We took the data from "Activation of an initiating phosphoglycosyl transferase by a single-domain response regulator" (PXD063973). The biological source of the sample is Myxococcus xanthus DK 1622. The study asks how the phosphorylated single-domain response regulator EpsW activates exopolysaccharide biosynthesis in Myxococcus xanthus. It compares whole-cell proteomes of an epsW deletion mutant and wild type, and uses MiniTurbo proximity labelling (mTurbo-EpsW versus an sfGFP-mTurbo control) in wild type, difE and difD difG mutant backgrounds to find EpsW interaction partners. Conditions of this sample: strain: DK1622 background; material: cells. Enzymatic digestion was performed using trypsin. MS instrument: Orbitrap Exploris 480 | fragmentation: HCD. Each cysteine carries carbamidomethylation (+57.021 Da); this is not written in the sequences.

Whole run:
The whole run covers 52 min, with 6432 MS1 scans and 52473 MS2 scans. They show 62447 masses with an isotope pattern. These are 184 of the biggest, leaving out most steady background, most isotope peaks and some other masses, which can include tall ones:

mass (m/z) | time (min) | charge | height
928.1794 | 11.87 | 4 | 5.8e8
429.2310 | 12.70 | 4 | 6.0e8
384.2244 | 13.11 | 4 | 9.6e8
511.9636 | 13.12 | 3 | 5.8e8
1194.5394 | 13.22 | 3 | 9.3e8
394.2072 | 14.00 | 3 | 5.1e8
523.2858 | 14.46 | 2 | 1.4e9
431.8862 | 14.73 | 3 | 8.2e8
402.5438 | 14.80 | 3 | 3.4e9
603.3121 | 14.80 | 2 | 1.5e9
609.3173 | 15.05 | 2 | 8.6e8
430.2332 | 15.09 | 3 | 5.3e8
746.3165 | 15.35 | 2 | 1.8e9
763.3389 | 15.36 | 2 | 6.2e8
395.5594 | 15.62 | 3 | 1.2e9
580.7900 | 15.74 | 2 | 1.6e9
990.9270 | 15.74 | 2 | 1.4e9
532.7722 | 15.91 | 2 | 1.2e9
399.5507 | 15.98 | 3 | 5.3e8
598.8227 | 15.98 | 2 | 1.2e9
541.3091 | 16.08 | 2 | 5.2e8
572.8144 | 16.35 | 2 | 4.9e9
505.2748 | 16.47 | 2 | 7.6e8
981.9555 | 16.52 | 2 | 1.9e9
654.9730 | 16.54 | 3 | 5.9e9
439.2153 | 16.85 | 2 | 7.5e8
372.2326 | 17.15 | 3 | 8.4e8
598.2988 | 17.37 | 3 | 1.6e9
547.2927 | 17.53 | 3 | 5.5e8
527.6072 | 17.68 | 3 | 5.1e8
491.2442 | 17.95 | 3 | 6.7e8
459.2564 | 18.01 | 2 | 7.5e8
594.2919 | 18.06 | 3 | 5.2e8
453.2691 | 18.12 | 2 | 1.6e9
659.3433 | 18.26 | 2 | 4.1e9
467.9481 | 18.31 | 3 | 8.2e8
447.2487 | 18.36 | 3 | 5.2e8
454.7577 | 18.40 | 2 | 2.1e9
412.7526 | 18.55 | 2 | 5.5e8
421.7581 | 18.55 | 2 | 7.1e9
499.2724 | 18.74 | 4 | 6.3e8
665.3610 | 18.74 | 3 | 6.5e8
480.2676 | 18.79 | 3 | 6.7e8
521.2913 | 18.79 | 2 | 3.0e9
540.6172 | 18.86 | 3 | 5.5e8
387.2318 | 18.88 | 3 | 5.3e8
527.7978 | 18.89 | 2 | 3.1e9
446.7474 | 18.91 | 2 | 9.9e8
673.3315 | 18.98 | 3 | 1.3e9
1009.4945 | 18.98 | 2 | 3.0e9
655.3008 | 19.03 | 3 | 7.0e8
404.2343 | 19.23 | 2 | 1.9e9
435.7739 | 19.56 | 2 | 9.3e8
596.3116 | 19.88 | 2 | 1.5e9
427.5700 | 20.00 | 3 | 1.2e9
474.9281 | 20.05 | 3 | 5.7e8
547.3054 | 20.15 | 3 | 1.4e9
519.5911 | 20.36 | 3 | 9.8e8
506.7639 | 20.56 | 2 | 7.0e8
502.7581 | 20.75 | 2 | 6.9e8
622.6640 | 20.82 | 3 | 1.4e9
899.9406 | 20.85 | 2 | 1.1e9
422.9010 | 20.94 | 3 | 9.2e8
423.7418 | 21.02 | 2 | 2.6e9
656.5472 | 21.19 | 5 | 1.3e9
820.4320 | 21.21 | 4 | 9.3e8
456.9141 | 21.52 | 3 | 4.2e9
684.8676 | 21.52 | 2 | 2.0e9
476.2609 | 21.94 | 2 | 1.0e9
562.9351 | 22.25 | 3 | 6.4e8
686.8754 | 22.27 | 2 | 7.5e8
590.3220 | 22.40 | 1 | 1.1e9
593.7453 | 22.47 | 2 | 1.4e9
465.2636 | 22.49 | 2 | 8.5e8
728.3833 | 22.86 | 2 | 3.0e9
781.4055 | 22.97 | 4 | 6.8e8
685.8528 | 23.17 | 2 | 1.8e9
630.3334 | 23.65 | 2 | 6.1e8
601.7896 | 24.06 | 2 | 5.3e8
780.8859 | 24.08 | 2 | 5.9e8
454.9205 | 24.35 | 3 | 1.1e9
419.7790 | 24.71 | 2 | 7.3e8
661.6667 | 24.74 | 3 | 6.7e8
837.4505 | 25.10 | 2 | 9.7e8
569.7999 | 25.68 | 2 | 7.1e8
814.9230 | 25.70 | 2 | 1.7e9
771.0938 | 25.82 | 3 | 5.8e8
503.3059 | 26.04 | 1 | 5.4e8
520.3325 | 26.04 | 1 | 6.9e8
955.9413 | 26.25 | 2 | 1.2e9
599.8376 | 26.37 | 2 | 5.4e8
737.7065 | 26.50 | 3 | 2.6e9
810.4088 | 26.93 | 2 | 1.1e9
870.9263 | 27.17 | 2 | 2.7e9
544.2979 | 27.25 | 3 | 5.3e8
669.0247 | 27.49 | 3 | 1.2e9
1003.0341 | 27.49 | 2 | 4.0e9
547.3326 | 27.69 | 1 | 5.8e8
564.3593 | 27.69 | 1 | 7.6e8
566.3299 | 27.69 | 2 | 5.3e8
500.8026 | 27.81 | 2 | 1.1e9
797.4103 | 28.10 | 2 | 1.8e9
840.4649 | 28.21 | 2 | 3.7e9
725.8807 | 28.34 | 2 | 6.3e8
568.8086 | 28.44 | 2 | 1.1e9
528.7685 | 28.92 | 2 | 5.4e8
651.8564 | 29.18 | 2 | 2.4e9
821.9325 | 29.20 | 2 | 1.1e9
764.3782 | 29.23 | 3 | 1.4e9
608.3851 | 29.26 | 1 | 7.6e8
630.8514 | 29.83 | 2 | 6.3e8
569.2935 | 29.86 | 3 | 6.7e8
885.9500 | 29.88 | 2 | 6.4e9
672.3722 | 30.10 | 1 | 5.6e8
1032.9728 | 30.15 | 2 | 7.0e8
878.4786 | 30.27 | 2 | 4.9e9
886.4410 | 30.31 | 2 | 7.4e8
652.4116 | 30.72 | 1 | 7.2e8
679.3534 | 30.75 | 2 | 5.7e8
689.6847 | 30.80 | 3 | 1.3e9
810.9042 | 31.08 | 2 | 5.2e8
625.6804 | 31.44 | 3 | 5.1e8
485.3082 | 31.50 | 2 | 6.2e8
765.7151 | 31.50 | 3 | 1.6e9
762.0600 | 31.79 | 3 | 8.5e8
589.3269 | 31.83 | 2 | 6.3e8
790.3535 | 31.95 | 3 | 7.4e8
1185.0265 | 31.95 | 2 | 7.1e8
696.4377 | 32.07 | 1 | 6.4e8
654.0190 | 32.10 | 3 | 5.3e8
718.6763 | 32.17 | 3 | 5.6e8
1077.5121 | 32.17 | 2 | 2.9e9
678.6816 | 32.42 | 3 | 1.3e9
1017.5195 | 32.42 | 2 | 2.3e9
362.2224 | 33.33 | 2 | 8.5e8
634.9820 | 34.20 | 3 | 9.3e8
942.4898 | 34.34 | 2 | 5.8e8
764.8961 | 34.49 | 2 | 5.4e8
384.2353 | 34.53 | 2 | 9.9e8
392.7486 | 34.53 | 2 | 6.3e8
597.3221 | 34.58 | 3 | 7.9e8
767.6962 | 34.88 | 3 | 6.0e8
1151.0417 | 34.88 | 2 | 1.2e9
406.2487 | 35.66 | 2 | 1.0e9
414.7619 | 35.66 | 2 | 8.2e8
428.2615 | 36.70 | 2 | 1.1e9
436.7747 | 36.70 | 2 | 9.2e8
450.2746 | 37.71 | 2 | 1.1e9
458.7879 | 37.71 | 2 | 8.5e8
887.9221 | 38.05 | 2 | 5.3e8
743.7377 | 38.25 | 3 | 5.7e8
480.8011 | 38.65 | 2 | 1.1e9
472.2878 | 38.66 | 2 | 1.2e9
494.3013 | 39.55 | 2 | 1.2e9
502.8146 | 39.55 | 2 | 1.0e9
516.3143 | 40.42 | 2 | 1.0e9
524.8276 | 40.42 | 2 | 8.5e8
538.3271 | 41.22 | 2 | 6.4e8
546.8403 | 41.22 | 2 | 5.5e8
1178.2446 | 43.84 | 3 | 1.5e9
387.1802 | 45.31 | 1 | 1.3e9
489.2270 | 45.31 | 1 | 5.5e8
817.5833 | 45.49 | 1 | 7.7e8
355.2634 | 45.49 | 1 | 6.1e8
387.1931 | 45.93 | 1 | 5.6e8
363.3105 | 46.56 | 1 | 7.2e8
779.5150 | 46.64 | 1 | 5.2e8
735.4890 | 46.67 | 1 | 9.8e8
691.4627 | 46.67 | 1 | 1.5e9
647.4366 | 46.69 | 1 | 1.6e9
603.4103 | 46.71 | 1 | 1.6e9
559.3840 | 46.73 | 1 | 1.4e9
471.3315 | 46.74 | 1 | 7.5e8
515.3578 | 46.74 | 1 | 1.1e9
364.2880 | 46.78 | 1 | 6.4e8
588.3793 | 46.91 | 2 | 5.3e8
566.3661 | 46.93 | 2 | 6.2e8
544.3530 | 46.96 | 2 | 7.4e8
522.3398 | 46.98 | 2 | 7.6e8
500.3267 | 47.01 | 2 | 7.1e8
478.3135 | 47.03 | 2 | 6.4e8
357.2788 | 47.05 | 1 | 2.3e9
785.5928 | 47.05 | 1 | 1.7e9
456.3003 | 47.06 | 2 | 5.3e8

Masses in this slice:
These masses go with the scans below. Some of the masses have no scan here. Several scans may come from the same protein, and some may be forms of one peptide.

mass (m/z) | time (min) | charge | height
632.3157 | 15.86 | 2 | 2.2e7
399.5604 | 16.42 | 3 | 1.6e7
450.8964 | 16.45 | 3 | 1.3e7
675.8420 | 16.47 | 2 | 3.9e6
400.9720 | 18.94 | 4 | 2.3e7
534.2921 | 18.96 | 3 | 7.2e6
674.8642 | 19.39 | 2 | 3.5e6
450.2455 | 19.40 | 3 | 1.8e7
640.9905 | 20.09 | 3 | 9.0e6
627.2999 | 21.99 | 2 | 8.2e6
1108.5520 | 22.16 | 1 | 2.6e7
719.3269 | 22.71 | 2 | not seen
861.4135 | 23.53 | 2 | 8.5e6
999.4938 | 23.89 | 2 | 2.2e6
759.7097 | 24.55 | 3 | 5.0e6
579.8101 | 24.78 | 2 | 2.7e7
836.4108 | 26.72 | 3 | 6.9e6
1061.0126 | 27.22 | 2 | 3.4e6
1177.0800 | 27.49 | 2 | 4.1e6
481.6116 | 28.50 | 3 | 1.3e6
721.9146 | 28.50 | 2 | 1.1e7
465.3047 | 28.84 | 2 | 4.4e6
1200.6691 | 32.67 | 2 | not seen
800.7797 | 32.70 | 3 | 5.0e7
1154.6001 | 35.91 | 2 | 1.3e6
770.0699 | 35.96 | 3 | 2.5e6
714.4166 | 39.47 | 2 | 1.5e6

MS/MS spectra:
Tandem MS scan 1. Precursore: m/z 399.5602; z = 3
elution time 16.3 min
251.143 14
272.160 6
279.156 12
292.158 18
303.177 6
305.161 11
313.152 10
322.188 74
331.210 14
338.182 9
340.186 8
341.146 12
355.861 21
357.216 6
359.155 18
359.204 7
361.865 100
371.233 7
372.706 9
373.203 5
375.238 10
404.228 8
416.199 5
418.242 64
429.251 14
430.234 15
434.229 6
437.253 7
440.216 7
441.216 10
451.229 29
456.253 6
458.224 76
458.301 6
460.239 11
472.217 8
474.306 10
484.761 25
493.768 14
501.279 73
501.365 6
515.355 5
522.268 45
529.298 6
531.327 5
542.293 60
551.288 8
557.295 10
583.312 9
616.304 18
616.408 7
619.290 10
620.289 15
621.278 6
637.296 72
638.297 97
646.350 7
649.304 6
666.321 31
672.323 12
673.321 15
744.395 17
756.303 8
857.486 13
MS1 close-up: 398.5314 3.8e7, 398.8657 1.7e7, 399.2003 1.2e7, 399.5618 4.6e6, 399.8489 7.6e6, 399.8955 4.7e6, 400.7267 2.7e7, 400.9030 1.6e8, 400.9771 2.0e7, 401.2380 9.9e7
Peptide call: LPELKDPTQR (confident)
Source protein: Cytochrome c family protein (MXAN_6082, Q1CZF6)
Assignments:
251.143,y4++
303.177,y2
340.186,b3
357.216,int(LKD)
361.865,y9+++
372.706,y6++
404.228,y3
429.251,y7++
484.761,y8-H2O++
493.768,y8++
501.279,y4
542.293,y9++
583.312,int(PELKD)
616.304,y5
744.395,y6
857.486,y7
Further peaks fit a co-eluting peptide: KDDVVDAEFR/3 at m/z 398.53, with y2 322.188, b3 359.155, y3 451.229, b4 458.224, y4 522.268, b5 557.295, y5 637.296, b6 672.323

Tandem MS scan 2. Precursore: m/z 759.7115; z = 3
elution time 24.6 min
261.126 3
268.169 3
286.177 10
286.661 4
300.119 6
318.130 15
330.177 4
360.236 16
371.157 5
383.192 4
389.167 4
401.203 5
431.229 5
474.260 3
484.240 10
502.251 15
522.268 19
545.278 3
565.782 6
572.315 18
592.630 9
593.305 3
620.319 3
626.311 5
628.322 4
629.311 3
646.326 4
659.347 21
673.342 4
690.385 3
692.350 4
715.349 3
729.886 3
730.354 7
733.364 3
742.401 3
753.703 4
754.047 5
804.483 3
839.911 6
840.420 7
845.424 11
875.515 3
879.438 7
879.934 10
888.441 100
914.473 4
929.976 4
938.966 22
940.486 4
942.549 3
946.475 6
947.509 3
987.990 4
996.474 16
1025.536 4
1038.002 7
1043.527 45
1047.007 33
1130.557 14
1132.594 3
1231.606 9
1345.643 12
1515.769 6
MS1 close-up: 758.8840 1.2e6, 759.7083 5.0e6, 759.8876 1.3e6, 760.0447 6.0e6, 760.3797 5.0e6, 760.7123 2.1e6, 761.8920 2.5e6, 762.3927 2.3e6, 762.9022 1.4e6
Peptide call: ALTDTPYGLNTSPTWSPDGKR (confident)
Source protein: Tol-Pal system protein TolB (tolB, Q1D0D0)
Assignments:
261.126,int(PY)
268.169,b3-H2O
286.177,b3
286.661,y5++
300.119,int(SPD)
318.130,int(TDT)
330.177,y6++
360.236,y3
383.192,b4-H2O
401.203,b4
431.229,int(PYGL)
484.240,b5-H2O
502.251,b5
522.268,y9++
565.782,y10++
572.315,y5
659.347,y6
753.703,precursor-H2O+++
839.911,y15++
845.424,y7
879.438,y16-H2O++
879.934,y16-NH3++
888.441,y16++
914.473,b9-H2O
938.966,y17++
946.475,y8
996.474,y18++
1038.002,y19-H2O++
1043.527,y9
1047.007,y19++
1130.557,y10
1231.606,y11
1345.643,y12
1515.769,y14

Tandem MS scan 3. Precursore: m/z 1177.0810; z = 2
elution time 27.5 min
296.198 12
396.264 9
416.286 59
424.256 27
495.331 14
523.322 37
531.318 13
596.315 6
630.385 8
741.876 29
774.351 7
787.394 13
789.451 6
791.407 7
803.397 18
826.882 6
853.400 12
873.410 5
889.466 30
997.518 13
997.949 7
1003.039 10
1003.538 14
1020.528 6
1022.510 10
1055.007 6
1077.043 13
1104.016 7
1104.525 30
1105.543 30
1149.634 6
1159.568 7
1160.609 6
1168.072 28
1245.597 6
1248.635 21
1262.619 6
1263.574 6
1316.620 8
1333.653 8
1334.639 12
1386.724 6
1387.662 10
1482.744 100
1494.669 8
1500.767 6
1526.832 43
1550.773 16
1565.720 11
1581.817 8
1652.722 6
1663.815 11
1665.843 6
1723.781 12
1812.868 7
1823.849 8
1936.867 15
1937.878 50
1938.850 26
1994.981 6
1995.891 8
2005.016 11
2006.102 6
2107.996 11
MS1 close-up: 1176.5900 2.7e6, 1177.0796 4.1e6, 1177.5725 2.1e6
Peptide call: no confident match

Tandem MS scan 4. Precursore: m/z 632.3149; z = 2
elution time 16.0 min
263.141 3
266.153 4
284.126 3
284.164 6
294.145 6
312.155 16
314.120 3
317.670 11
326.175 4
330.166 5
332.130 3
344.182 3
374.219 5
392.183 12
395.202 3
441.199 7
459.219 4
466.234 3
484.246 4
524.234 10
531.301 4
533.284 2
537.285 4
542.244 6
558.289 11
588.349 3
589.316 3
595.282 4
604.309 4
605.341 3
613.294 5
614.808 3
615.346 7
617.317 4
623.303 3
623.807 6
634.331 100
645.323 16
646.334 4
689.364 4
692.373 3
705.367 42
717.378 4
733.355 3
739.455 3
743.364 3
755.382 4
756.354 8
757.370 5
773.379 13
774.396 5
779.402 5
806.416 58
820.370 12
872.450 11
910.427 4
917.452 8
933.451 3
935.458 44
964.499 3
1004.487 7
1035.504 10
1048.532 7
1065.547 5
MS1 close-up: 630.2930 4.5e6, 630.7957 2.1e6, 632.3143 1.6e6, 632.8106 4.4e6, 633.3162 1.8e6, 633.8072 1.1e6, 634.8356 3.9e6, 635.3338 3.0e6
Peptide call: DIYVQSPGGEAK (confident)
Source protein: Tol-Pal system protein TolB (tolB, Q1D0D0)
Assignments:
330.166,y3-NH3
392.183,b3
558.289,y6
623.807,precursor-NH3++
645.323,y7
756.354,y8-NH3
773.379,y8
872.450,y9

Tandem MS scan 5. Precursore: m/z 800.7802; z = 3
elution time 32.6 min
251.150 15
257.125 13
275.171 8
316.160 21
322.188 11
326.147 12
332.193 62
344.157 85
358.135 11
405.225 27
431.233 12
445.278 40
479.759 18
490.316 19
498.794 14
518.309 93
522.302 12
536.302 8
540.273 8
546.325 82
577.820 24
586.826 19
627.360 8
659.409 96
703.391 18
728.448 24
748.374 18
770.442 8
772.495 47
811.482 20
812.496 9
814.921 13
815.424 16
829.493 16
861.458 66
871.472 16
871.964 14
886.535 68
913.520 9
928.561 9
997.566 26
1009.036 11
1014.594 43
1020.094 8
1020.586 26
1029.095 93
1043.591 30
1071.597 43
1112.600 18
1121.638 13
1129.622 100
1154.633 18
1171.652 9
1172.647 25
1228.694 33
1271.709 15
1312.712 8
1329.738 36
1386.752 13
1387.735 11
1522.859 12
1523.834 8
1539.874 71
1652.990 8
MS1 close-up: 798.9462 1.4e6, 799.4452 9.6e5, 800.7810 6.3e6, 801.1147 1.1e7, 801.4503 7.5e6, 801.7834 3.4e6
Peptide call: SAGQPVAHLPITVDQNLLTLGQK (confident)
Source protein: Cytochrome c family protein (MXAN_6082, Q1CZF6)
Assignments:
251.150,int(HL)
257.125,int(AGQ)
275.171,y2
316.160,a4
322.188,int(AHL)
326.147,b4-H2O
332.193,y3
344.157,b4
358.135,int(DQN)
405.225,int(PVAH)
431.233,b9++
445.278,y4
479.759,b10++
498.794,y9-H2O++
518.309,int(PVAHL)
536.302,b11++
540.273,b6
546.325,y5
577.820,b12-H2O++
586.826,b12++
627.360,b13-H2O++
659.409,y6
748.374,b8
770.442,y14++
772.495,y7
814.921,b16++
815.424,b16++ isotope
861.458,b9
871.472,b17++
886.535,y8
997.566,y9-NH3
1014.594,y9
1020.094,y19-H2O++
1020.586,y19-NH3++
1029.095,y19++
1071.597,b11
1112.600,y10-NH3
1121.638,y21++
1129.622,y10
1154.633,b12-H2O
1172.647,b12
1228.694,y11
1271.709,b13
1312.712,y12-NH3
1329.738,y12
1386.752,b14
1522.859,y14-NH3
1539.874,y14

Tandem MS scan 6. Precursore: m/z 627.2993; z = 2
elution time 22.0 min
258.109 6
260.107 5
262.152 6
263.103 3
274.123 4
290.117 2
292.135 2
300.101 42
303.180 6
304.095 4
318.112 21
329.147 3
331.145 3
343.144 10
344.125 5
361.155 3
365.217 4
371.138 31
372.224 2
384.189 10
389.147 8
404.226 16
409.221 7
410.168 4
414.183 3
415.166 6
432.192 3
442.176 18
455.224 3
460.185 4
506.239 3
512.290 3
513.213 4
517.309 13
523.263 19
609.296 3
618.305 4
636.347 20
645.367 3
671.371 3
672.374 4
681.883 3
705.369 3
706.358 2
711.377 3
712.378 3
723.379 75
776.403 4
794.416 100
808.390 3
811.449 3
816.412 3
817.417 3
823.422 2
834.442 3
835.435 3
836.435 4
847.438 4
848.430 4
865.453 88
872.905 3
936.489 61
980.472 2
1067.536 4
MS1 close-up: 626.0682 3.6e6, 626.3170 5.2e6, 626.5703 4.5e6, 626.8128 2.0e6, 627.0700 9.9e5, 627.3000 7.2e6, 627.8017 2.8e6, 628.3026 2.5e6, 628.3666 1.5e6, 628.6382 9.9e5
Peptide call: EGMAAASINFSR (confident)
Source protein: Tol-Pal system protein TolB (tolB, Q1D0D0)
Assignments:
260.107,int(GMA)
262.152,y2
274.123,int(MAA)
290.117,a3
300.101,b3-H2O
318.112,b3
331.145,int(GMAA)
361.155,a4
371.138,b4-H2O
389.147,b4
409.221,y3
432.192,a5
442.176,b5-H2O
460.185,b5
506.239,y4-NH3
513.213,b6-H2O
523.263,y4
636.347,y5
705.369,y6-H2O
706.358,y6-NH3
723.379,y6
776.403,y7-H2O
794.416,y7
847.438,y8-H2O
848.430,y8-NH3
865.453,y8
936.489,y9
1067.536,y10
Further peaks fit a co-eluting peptide: SKAEAESLYQSKYEELQITAGR/4 at m/z 626.07, with y3 303.180, y4 404.226, y5 517.309, y6 645.367, b8 816.412

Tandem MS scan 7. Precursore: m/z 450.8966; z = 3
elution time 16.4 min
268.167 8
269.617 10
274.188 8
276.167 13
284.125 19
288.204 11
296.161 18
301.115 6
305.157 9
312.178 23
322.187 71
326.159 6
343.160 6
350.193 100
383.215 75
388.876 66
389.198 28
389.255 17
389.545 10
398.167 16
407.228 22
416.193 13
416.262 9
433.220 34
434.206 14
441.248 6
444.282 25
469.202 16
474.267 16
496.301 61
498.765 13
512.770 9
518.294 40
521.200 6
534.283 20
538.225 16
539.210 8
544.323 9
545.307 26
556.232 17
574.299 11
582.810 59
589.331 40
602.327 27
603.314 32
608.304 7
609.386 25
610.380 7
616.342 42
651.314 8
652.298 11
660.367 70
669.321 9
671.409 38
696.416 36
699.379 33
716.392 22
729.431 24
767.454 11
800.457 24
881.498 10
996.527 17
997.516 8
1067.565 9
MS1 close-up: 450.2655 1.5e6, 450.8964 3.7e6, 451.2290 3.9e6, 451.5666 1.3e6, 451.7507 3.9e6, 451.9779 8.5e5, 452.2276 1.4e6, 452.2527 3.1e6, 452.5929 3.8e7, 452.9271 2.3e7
Peptide call: DAPADNASLLAHR (confident)
Source protein: Tol-Pal system protein TolB (tolB, Q1D0D0)
Assignments:
284.125,b3
301.115,int(ADN)
312.178,y2
322.187,int(LAH)
383.215,y3
388.876,y11+++
398.167,int(PADN)
441.248,y8++
469.202,int(PADNA)
496.301,y4
498.765,y9++
534.283,y10++
574.299,y11-NH3++
582.810,y11++
609.386,y5
696.416,y6
767.454,y7
881.498,y8
996.527,y9
1067.565,y10

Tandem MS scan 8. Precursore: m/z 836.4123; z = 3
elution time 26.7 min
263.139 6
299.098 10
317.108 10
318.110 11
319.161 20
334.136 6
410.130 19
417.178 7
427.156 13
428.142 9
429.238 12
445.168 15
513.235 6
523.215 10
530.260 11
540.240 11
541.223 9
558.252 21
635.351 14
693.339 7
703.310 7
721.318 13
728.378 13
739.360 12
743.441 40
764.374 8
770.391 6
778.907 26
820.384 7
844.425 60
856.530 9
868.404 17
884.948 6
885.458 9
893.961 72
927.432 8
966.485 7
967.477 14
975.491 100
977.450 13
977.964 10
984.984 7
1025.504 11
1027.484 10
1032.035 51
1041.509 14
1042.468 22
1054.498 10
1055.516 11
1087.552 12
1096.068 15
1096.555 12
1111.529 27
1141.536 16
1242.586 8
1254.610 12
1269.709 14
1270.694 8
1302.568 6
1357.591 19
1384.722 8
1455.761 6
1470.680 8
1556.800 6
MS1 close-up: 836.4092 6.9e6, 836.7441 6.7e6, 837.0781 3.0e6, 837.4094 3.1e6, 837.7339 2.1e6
Peptide call: N(+0.98)GGSQLYVMTADGNNQLPLRTEK (fairly confident)
Source protein: Tol-Pal system protein TolB (tolB, Q1D0D0)
Assignments:
263.139,int(YV)
299.098,b4-H2O
317.108,b4
427.156,b5-H2O
428.142,b5-NH3
445.168,b5
530.260,a6
540.240,b6-H2O
541.223,b6-NH3
558.252,b6
635.351,y11++
703.310,b7-H2O
721.318,b7
728.378,y13++
743.441,y6
770.391,y14-NH3++
778.907,y14++
820.384,b8
844.425,y15++
856.530,y7
884.948,y16-H2O++
885.458,y16-NH3++
893.961,y16++
966.485,y17-H2O++
975.491,y17++
1032.035,y18++
1087.552,y19-NH3++
1096.068,y19++
1384.722,y12
1455.761,y13
1556.800,y14

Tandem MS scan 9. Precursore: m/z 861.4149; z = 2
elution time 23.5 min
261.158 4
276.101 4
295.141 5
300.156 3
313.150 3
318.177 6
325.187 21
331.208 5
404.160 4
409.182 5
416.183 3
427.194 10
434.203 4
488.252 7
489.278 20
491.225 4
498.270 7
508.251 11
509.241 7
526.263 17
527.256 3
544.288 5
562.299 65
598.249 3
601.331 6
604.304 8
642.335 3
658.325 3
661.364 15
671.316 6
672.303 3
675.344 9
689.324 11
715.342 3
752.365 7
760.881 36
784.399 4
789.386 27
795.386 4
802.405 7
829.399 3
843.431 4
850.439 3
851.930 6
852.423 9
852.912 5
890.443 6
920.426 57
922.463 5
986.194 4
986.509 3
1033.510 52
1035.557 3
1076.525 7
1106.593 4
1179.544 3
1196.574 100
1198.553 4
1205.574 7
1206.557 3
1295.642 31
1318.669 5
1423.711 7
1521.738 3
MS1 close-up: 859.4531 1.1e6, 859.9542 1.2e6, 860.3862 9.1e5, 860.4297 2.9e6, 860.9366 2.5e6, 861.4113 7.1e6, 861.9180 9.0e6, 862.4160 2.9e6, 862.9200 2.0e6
Peptide call: GGSPQVYIMNADGTGVR (confident)
Source protein: Tol-Pal system protein TolB (tolB, Q1D0D0)
Assignments:
295.141,int(SPQ-H2O)
313.150,int(SPQ)
325.187,int(PQV)
331.208,y3
409.182,b5-H2O
427.194,b5
488.252,int(PQVY)
489.278,y5
498.270,a6
508.251,b6-H2O
526.263,b6
601.331,int(PQVYI)
604.304,y6
671.316,b7-H2O
672.303,b7-NH3
675.344,y7
689.324,b7
752.365,y14-NH3++
760.881,y14++
784.399,b8-H2O
789.386,y8
795.386,y15-H2O++
802.405,b8
852.912,precursor-NH3++
920.426,y9
1033.510,y10
1179.544,y11-NH3
1196.574,y11
1295.642,y12
1423.711,y13

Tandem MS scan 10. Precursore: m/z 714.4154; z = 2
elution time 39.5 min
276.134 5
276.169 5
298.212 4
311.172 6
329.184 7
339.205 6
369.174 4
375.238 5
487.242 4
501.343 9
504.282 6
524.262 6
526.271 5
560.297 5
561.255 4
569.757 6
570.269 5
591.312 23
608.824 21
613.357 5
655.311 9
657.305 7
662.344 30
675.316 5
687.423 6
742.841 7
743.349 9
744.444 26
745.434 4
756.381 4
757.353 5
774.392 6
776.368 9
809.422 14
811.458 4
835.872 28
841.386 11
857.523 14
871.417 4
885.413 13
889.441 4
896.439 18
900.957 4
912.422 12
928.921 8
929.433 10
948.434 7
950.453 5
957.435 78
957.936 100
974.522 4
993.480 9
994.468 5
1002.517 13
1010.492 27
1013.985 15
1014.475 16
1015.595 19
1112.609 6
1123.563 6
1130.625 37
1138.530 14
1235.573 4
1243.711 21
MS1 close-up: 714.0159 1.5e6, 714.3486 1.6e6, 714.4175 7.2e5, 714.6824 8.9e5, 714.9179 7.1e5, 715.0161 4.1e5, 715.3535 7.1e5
Peptide call: ALLDGTLGWGALLK (confident)
Source protein: MBL fold metallo-hydrolase (BHS09_29760, A0AAE6KV36)
Assignments:
298.212,b3
501.343,y5
613.357,y12-H2O++
687.423,y6
744.444,y7
857.523,y8
1015.595,y10
1112.609,y11-H2O
1130.625,y11
1243.711,y12
Further peaks fit a co-eluting peptide: NTINTMVDQLNSFASEVTR/3 at m/z 714.01, with y2 276.169, b3 329.184, y3 375.238, y4 504.282, y5 591.312, b6 675.316, y7 809.422, y9 1010.492

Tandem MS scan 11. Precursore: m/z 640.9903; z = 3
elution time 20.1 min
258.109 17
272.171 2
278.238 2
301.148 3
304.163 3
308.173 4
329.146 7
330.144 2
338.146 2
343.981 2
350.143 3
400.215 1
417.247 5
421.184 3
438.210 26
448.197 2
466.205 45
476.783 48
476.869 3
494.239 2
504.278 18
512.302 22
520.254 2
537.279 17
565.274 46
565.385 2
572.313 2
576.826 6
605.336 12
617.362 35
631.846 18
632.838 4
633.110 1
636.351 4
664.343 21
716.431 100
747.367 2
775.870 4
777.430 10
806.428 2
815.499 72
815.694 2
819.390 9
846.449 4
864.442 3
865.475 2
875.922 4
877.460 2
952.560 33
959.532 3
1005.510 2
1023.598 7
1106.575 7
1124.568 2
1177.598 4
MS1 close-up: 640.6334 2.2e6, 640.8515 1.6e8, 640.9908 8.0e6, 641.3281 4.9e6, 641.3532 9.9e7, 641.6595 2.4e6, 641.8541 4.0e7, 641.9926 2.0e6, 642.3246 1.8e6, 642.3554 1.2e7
Peptide call: AVISGGQMATGAAFSPDGKR (fairly confident)
Source protein: Tol-Pal system protein TolB (tolB, Q1D0D0)
Assignments:
572.313,y5
747.367,y15++
775.870,y16++
806.428,y7
819.390,y17++
875.922,y18++
877.460,y8
1005.510,y10
1106.575,y11
1177.598,y12
Further peaks fit a co-eluting peptide: AGEAHVVLSLER/2 at m/z 640.85, with b3 258.109, y2 304.163, b4 329.146, y3 417.247, b5 466.205, y4 504.278, b6 565.274, y5 617.362, b7 664.343, y6 716.431, b8 777.430, y7 815.499, y8 952.560, y9 1023.598

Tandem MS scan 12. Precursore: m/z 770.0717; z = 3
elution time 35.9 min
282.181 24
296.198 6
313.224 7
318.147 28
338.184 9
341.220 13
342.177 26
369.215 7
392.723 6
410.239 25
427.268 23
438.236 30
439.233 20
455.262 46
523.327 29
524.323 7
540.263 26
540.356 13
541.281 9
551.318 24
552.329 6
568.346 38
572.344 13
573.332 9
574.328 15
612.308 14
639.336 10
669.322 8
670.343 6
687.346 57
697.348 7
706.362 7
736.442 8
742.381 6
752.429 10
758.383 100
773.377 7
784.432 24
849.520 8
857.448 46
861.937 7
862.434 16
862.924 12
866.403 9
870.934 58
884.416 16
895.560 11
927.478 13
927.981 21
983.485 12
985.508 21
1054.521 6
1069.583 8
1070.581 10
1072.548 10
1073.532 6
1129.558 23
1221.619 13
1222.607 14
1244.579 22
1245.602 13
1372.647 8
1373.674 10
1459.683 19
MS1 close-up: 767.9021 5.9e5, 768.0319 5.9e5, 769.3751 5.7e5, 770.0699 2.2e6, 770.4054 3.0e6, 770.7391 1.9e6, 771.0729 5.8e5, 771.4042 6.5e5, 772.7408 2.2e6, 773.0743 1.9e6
Peptide call: GGINILPALSQDGSQVAFTTYR (confident)
Source protein: Tol-Pal system protein TolB (tolB, Q1D0D0)
Assignments:
282.181,int(LPA)
338.184,y2
341.220,int(INI)
342.177,b4
369.215,int(PALS)
427.268,a5
438.236,b5-NH3
439.233,y3
455.262,b5
551.318,b6-NH3
568.346,b6
687.346,y5
736.442,b8
758.383,y6
849.520,b9
857.448,y7
861.937,y16-H2O++
862.434,y16-NH3++
870.934,y16++
927.478,y17++
927.981,y17++ isotope
985.508,y8
1054.521,y9-H2O
1072.548,y9
1129.558,y10
1244.579,y11
1372.647,y12
1459.683,y13

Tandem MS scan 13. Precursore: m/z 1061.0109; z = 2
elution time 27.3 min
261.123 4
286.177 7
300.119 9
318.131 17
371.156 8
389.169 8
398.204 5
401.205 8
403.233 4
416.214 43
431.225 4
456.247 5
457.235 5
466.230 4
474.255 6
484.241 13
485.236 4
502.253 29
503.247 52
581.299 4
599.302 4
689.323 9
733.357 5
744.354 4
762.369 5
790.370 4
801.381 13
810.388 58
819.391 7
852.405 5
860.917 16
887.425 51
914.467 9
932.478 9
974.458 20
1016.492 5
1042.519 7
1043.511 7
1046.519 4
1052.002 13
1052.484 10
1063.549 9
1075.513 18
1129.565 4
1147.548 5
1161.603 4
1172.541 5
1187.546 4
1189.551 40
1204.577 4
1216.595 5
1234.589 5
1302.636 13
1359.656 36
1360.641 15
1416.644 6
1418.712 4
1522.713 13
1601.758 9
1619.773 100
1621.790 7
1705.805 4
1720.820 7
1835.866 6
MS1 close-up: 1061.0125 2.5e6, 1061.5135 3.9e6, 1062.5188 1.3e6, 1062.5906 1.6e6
Compared with scan 2, the neutral mass is about 156.11 Da lighter. Recurring here: that scan's b3, b4 and b5. Shifted by that mass: that scan's y5 to 416.214 (y4 here), y6 to 503.247 (y5 here), y7 to 689.323 (y6 here), y8 to 790.370 (y7 here), y9 to 887.425 (y8 here).
Peptide call: ALTDTPYGLNTSPTWSPDGK (confident)
Source protein: Tol-Pal system protein TolB (tolB, Q1D0D0)
Assignments:
261.123,int(PY)
286.177,b3
300.119,int(SPD)
318.131,int(TDT)
398.204,y4-H2O
401.205,b4
416.214,y4
474.255,a5
484.241,b5-H2O
485.236,y5-H2O
502.253,b5
503.247,y5
581.299,b6-H2O
599.302,b6
689.323,y6
744.354,b7-H2O
762.369,b7
790.370,y7
801.381,b8-H2O
810.388,y15++
819.391,b8
852.405,y16-NH3++
860.917,y16++
887.425,y8
914.467,b9-H2O
932.478,b9
974.458,y9
1016.492,y19-H2O++
1046.519,b10
1052.002,precursor-H2O++
1052.484,precursor-NH3++
1075.513,y10
1129.565,b11-H2O
1147.548,b11
1172.541,y11-NH3
1189.551,y11
1216.595,b12-H2O
1234.589,b12
1302.636,y12
1359.656,y13
1522.713,y14
1601.758,b15-NH3
1619.773,y15
1705.805,b16
1720.820,y16
1835.866,y17

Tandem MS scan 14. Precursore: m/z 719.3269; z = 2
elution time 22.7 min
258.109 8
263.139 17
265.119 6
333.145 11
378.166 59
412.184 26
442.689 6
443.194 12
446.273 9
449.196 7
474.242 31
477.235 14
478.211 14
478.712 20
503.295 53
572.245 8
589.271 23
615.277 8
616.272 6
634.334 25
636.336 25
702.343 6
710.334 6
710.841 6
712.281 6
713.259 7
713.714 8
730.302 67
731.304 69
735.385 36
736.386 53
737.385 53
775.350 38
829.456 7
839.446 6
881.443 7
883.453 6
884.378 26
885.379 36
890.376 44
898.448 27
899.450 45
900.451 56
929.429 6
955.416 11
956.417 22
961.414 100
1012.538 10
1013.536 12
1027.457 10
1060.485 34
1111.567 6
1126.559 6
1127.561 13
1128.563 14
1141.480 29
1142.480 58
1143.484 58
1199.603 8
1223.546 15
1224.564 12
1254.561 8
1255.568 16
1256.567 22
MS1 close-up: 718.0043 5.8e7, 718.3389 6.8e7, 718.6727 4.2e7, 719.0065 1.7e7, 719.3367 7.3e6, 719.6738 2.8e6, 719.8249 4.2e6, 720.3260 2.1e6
Peptide call: DVYVADWDGGNAR (confident)
Source protein: Tol-Pal system protein TolB (tolB, Q1D0D0)
Assignments:
378.166,b3
474.242,y5
477.235,b4
572.245,y6-NH3
589.271,y6
775.350,y7
890.376,y8
961.414,y9
1060.485,y10
1223.546,y11
Further peaks fit a co-eluting peptide: RAEEEDPGAADLYTMGTVAR/3 at m/z 718.01, with y4 446.273, y5 503.295, b5 615.277, y6 634.334, b6 730.302, y7 735.385, b8 884.378, y8 898.448, b9 955.416, y10 1126.559, b11 1141.480, b12 1254.561

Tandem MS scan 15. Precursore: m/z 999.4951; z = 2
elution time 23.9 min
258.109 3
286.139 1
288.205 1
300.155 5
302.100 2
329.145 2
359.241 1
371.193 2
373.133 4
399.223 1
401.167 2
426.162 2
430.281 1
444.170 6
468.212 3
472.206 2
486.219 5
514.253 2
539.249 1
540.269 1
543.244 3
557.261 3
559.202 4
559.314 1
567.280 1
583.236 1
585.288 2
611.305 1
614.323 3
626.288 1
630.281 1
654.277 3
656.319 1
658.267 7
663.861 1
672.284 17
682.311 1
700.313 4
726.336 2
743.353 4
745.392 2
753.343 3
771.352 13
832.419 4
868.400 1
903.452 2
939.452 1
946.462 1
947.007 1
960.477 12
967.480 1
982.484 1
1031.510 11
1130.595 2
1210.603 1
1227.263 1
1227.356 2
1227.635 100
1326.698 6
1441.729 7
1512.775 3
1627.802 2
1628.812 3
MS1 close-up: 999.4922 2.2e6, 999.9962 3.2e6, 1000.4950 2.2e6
Peptide call: LDAADADVPVAGASGEEAALR (confident)
Source protein: MBL fold metallo-hydrolase (BHS09_29760, A0AAE6KV36)
Assignments:
258.109,int(DAA)
286.139,int(ADV)
288.205,y2
300.155,b3
302.100,int(DAD)
329.145,int(AADA)
359.241,y3
371.193,b4
401.167,int(DADV)
430.281,y4
468.212,b5-H2O
486.219,b5
539.249,b6-H2O
557.261,b6
559.314,y5
614.323,y13++
654.277,b7-H2O
663.861,y14++
672.284,b7
745.392,y7
753.343,b8-H2O
771.352,b8
832.419,y8
868.400,b9
903.452,y9
960.477,y10
967.480,b10
1031.510,y11
1130.595,y12
1210.603,y13-NH3
1227.635,y13
1326.698,y14
1441.729,y15
1512.775,y16
1627.802,y17
1628.812,y17 isotope

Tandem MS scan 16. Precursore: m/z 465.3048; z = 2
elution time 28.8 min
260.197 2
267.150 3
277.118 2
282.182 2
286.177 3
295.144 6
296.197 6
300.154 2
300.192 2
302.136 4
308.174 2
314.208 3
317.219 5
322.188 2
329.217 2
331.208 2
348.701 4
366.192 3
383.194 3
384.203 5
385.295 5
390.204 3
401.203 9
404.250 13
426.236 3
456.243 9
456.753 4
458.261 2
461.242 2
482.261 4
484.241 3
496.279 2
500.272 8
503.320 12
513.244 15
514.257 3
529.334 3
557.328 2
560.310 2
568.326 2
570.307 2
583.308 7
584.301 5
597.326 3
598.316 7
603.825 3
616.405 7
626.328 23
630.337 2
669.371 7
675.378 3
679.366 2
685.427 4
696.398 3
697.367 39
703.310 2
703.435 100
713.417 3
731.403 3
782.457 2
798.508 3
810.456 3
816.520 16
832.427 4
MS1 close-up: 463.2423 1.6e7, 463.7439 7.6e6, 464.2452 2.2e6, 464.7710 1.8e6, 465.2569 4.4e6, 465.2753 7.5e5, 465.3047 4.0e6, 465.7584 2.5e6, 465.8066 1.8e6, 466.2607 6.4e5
Peptide call: LLSLVSGLK (confident)
Source protein: MBL fold metallo-hydrolase (BHS09_29760, A0AAE6KV36)
Assignments:
260.197,y2
296.197,b3-H2O
300.192,y3-NH3
314.208,b3
317.219,y3
404.250,y4
503.320,y5
616.405,y6
685.427,y7-H2O
703.435,y7
798.508,y8-H2O
816.520,y8

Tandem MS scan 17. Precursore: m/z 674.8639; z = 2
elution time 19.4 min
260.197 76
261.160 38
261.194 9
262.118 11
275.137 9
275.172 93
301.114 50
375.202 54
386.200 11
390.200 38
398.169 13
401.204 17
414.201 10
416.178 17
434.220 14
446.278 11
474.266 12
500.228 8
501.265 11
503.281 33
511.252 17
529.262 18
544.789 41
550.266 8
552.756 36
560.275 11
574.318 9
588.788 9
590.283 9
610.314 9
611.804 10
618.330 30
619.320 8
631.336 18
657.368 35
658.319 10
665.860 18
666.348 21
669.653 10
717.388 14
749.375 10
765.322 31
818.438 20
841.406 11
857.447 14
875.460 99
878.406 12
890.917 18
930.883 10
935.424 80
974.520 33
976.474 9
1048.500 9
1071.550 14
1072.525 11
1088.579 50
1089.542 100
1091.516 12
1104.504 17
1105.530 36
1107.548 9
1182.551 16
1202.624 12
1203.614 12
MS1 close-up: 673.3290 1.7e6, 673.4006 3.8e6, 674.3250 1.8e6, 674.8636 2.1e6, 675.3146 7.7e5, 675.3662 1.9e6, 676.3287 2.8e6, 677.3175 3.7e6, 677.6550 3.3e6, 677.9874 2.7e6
Peptide call: LFNVGTGREDLK (confident)
Source protein: Tol-Pal system protein TolB (tolB, Q1D0D0)
Assignments:
260.197,y2
261.160,b2
262.118,int(FN)
375.202,b3
401.204,y7-NH3++
446.278,a4
474.266,b4
544.789,y10++
618.330,y11++
665.860,precursor-H2O++
666.348,precursor-NH3++
717.388,y6
818.438,y7
857.447,y8-H2O
875.460,y8
974.520,b9
1071.550,y10-NH3
1072.525,b10-NH3
1088.579,y10
1089.542,b10
1202.624,b11

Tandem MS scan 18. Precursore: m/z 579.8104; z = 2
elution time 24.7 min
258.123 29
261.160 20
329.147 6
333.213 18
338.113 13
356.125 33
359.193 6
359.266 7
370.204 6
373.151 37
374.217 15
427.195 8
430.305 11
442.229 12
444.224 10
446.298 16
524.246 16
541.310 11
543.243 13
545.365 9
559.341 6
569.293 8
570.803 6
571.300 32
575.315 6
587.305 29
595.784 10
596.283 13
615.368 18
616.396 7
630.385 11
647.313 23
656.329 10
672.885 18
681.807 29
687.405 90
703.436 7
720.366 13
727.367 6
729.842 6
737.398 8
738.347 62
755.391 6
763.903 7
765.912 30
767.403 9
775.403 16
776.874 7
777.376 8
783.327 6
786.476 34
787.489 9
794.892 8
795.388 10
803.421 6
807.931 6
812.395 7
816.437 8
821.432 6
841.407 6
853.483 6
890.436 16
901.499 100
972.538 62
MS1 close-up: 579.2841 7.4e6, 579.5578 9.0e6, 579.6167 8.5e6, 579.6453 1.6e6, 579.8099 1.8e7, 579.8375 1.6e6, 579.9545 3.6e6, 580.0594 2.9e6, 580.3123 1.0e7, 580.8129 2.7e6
Peptide call: WADVGAEALVK (confident)
Source protein: Tol-Pal system protein TolB (tolB, Q1D0D0)
Assignments:
258.123,b2
329.147,int(GAEA)
359.266,y3
373.151,b3
430.305,y4
559.341,y5
570.803,precursor-H2O++
571.300,precursor-NH3++
630.385,y6
687.405,y7
786.476,y8
901.499,y9
972.538,y10
Further peaks fit a co-eluting peptide: FLLGDNWDKGTDAQR/3 at m/z 579.28, with b2 261.160, y3 374.217, y6 647.313, y7 775.403, y8 890.436

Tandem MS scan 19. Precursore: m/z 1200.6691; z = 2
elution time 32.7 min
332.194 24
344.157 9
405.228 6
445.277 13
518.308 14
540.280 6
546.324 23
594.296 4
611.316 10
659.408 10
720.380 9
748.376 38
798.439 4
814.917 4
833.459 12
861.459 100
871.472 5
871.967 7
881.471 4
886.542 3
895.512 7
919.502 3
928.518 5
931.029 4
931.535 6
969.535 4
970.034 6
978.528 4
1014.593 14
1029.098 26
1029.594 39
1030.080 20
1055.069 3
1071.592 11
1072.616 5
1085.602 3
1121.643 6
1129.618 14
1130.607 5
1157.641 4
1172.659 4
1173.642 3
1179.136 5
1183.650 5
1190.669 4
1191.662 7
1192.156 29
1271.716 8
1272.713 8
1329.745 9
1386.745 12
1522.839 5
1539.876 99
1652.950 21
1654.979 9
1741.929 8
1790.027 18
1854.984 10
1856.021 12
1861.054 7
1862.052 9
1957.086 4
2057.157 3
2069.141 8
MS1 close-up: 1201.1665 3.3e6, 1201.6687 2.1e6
The same neutral mass as scan 5, at another charge and at about the same time. Recurring here: that scan's y6, y8, y9, y10, y12, y14, y19++ and y21++.
Peptide call: SAGQPVAHLPITVDQNLLTLGQK (confident)
Source protein: Cytochrome c family protein (MXAN_6082, Q1CZF6)
Assignments:
332.194,y3
344.157,b4
405.228,int(PVAH)
445.277,y4
518.308,int(PVAHL)
540.280,b6
546.324,y5
594.296,b7-NH3
611.316,b7
659.408,y6
720.380,a8
748.376,b8
814.917,b16++
833.459,a9
861.459,b9
871.472,b17++
871.967,b17++ isotope
886.542,y8
895.512,y16++
919.502,b18-NH3++
931.029,y17++
931.535,y17++ isotope
969.535,b19-H2O++
970.034,b19-NH3++
978.528,b19++
1014.593,y9
1029.098,y19++
1029.594,y19++ isotope
1055.069,b21-NH3++
1071.592,b11
1121.643,y21++
1129.618,y10
1172.659,b12
1191.662,precursor-H2O++
1192.156,precursor-NH3++
1271.716,b13
1272.713,b13 isotope
1329.745,y12
1386.745,b14
1522.839,y14-NH3
1539.876,y14
1652.950,y15
1741.929,b17
1790.027,y16
1854.984,b18
1861.054,y17
1862.052,y17 isotope
2057.157,y19
2069.141,b20

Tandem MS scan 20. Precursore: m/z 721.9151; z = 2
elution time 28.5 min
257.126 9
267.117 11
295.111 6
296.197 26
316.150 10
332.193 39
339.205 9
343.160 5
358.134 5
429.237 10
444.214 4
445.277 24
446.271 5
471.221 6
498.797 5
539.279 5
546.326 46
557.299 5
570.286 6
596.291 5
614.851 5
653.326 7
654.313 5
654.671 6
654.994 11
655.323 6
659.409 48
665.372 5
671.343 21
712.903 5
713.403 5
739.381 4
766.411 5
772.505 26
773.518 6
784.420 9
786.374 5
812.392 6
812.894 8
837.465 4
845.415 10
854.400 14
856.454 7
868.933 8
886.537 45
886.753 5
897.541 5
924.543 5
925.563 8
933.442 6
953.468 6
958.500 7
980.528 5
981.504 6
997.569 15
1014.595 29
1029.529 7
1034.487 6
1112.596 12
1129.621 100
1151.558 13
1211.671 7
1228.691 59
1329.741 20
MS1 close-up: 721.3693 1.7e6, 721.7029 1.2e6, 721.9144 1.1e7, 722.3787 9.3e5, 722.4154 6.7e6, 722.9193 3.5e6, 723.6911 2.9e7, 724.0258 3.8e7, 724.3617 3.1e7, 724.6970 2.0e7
Relative to scan 5, this peptide measures about 957.50 Da lighter. Recurring here: that scan's y4, y5, y6, y8, y9, y10, y11 and y12. Moved by the same mass: scan 5's b14 to 429.237 (b4 here).
Peptide call: ITVDQNLLTLGQK (confident)
Source protein: Cytochrome c family protein (MXAN_6082, Q1CZF6)
Assignments:
296.197,b3-H2O
316.150,int(TVD)
332.193,y3
343.160,int(VDQ)
358.134,int(DQN)
429.237,b4
445.277,y4
471.221,int(DQNL)
498.797,y9-H2O++
539.279,b5-H2O
546.326,y5
557.299,b5
614.851,y11++
653.326,b6-H2O
654.313,b6-NH3
659.409,y6
665.372,y12++
671.343,b6
712.903,precursor-H2O++
713.403,precursor-NH3++
766.411,b7-H2O
784.420,b7
886.537,y8
997.569,y9-NH3
1014.595,y9
1112.596,y10-NH3
1129.621,y10
1211.671,y11-NH3
1228.691,y11
1329.741,y12

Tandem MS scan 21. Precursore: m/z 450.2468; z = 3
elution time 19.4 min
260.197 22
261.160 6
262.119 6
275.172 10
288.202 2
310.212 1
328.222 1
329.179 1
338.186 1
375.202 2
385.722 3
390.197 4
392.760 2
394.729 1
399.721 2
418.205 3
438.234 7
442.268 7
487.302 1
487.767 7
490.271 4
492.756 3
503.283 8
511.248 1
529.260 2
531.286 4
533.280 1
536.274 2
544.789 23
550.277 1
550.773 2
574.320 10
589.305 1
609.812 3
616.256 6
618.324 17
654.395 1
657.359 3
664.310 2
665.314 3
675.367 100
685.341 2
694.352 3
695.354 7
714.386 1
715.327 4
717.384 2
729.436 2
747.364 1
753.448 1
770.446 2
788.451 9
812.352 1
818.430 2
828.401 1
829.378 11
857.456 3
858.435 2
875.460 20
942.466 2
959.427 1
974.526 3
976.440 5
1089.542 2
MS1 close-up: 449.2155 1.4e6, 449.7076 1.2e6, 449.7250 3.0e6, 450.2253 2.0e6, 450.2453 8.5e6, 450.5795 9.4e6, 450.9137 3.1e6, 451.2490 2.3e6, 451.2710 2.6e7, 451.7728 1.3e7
Same neutral mass as scan 17, at another charge and at about the same time. Shared peaks include that scan's b3, b10, y2, y6, y7, y8, y10++ and y11++.
Peptide call: LFNVGTGREDLK (confident)
Source protein: Tol-Pal system protein TolB (tolB, Q1D0D0)
Assignments:
260.197,y2
261.160,b2
375.202,b3
438.234,y8++
487.767,y9++
531.286,b5
544.789,y10++
609.812,y11-NH3++
618.324,y11++
717.384,y6
818.430,y7
857.456,y8-H2O
858.435,y8-NH3
875.460,y8
974.526,y9
1089.542,b10

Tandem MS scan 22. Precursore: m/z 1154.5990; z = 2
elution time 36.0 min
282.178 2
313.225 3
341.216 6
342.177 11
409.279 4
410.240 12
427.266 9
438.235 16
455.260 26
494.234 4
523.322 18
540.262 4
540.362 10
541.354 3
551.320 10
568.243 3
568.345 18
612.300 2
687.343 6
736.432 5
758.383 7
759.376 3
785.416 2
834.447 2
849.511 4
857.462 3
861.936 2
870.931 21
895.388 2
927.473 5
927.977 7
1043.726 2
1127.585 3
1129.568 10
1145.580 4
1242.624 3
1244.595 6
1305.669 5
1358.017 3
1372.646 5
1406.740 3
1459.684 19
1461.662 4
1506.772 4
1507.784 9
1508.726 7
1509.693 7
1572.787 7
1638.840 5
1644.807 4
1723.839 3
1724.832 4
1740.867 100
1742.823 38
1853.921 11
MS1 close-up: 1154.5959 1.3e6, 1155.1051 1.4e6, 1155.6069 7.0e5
The same neutral mass as scan 12, at another charge and at about the same time. Shared peaks include scan 12's y6, y7, y10, y11, y12, y13, y16++ and y17++.
Peptide call: GGINILPALSQDGSQVAFTTYR (confident)
Source protein: Tol-Pal system protein TolB (tolB, Q1D0D0)
Assignments:
282.178,int(LPA)
341.216,int(INI)
342.177,b4
427.266,a5
438.235,b5-NH3
455.260,b5
551.320,b6-NH3
568.345,b6
612.300,int(PALSQD)
687.343,y5
736.432,b8
758.383,y6
849.511,b9
857.462,y7
861.936,y16-H2O++
870.931,y16++
927.473,y17++
927.977,y17++ isotope
1129.568,y10
1145.580,precursor-H2O++
1244.595,y11
1305.669,b14-H2O
1372.646,y12
1459.684,y13
1572.787,y14
1723.839,y16-NH3
1724.832,y16-NH3 isotope
1740.867,y16
1853.921,y17

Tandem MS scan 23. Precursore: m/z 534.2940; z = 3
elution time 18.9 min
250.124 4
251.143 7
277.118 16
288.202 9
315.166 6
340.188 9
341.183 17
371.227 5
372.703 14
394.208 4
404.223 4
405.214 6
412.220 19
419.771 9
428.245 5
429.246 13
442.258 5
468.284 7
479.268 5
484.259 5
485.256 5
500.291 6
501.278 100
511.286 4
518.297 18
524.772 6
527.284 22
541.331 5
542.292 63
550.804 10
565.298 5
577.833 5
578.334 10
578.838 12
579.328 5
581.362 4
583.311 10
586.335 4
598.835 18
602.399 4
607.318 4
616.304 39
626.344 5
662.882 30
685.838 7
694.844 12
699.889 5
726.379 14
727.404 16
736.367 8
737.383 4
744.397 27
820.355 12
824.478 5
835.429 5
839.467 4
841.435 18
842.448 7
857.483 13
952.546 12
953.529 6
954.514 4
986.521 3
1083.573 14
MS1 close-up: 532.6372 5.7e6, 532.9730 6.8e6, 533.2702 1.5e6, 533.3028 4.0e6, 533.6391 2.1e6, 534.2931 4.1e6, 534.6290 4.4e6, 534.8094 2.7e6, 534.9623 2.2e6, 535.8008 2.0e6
Compared with scan 1, the neutral mass is about 404.20 Da heavier. Shared peaks include scan 1's y3, y4, y4++, y5 and y9++. Shifted by that mass: that scan's b3 to 744.397 (b6 here).
Peptide call: FEKLPELKDPTQR (confident)
Source protein: Cytochrome c family protein (MXAN_6082, Q1CZF6)
Assignments:
251.143,y4++
277.118,b2
340.188,int(LPE)
341.183,int(KDP)
371.227,int(EKL)
372.703,b6++
404.223,y3
405.214,b3
429.246,b7++
442.258,y11+++
468.284,int(EKLP)
484.259,y4-NH3
485.256,y8-NH3++
500.291,b4-H2O
501.278,y4
518.297,b4
542.292,y9++
550.804,b9++
583.311,int(PELKD)
598.835,y10++
616.304,y5
662.882,y11++
726.379,b6-H2O
727.404,y12++
744.397,b6
839.467,b7-H2O
857.483,b7
986.521,y8
1083.573,y9

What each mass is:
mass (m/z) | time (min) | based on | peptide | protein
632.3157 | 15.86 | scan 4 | DIYVQSPGGEAK | tolB
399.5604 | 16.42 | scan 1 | LPELKDPTQR | Cytochrome c family protein (Q1CZF6)
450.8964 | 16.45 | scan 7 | DAPADNASLLAHR | tolB
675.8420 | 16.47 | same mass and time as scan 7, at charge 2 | DAPADNASLLAHR | tolB
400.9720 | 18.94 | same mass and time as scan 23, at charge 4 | FEKLPELKDPTQR | Cytochrome c family protein (Q1CZF6)
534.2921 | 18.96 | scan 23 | FEKLPELKDPTQR | Cytochrome c family protein (Q1CZF6)
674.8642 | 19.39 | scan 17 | LFNVGTGREDLK | tolB
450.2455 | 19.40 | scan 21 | LFNVGTGREDLK | tolB
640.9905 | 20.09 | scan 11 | AVISGGQMATGAAFSPDGKR | tolB
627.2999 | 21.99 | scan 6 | EGMAAASINFSR | tolB
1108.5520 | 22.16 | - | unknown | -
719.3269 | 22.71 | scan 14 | DVYVADWDGGNAR | tolB
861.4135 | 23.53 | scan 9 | GGSPQVYIMNADGTGVR | tolB
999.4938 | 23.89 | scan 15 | LDAADADVPVAGASGEEAALR | MBL fold metallo-hydrolase (A0AAE6KV36)
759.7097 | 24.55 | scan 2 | ALTDTPYGLNTSPTWSPDGKR | tolB
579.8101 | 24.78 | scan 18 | WADVGAEALVK | tolB
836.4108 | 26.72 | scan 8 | N(+0.98)GGSQLYVMTADGNNQLPLRTEK | tolB
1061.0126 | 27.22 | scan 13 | ALTDTPYGLNTSPTWSPDGK | tolB
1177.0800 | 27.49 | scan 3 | unknown | -
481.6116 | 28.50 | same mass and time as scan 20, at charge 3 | ITVDQNLLTLGQK | Cytochrome c family protein (Q1CZF6)
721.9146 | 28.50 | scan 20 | ITVDQNLLTLGQK | Cytochrome c family protein (Q1CZF6)
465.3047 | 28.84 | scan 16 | LLSLVSGLK | MBL fold metallo-hydrolase (A0AAE6KV36)
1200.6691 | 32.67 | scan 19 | SAGQPVAHLPITVDQNLLTLGQK | Cytochrome c family protein (Q1CZF6)
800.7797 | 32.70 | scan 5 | SAGQPVAHLPITVDQNLLTLGQK | Cytochrome c family protein (Q1CZF6)
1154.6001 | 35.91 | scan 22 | GGINILPALSQDGSQVAFTTYR | tolB
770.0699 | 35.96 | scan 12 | GGINILPALSQDGSQVAFTTYR | tolB
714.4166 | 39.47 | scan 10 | ALLDGTLGWGALLK | MBL fold metallo-hydrolase (A0AAE6KV36)

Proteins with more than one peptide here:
- Scans 1, 5, 19, 20 and 23: 4 peptides of Cytochrome c family protein (MXAN_6082, Q1CZF6). These scans cover residues 60-72 and 80-102 of its 197 residues.
- Scans 2, 4, 6, 7, 8, 9, 11, 12, 13, 14, 17, 18, 21 and 22: 12 peptides of Tol-Pal system protein TolB (tolB, Q1D0D0). These scans cover residues 82-104, 120-131, 135-147, 178-190, 195-216, 221-252, 277-297, 305-321 and 394-416 of its 431 residues.
- Scans 10, 15 and 16: 3 peptides of MBL fold metallo-hydrolase (BHS09_29760, A0AAE6KV36). These scans cover residues 63-83, 116-129 and 286-294 of its 509 residues.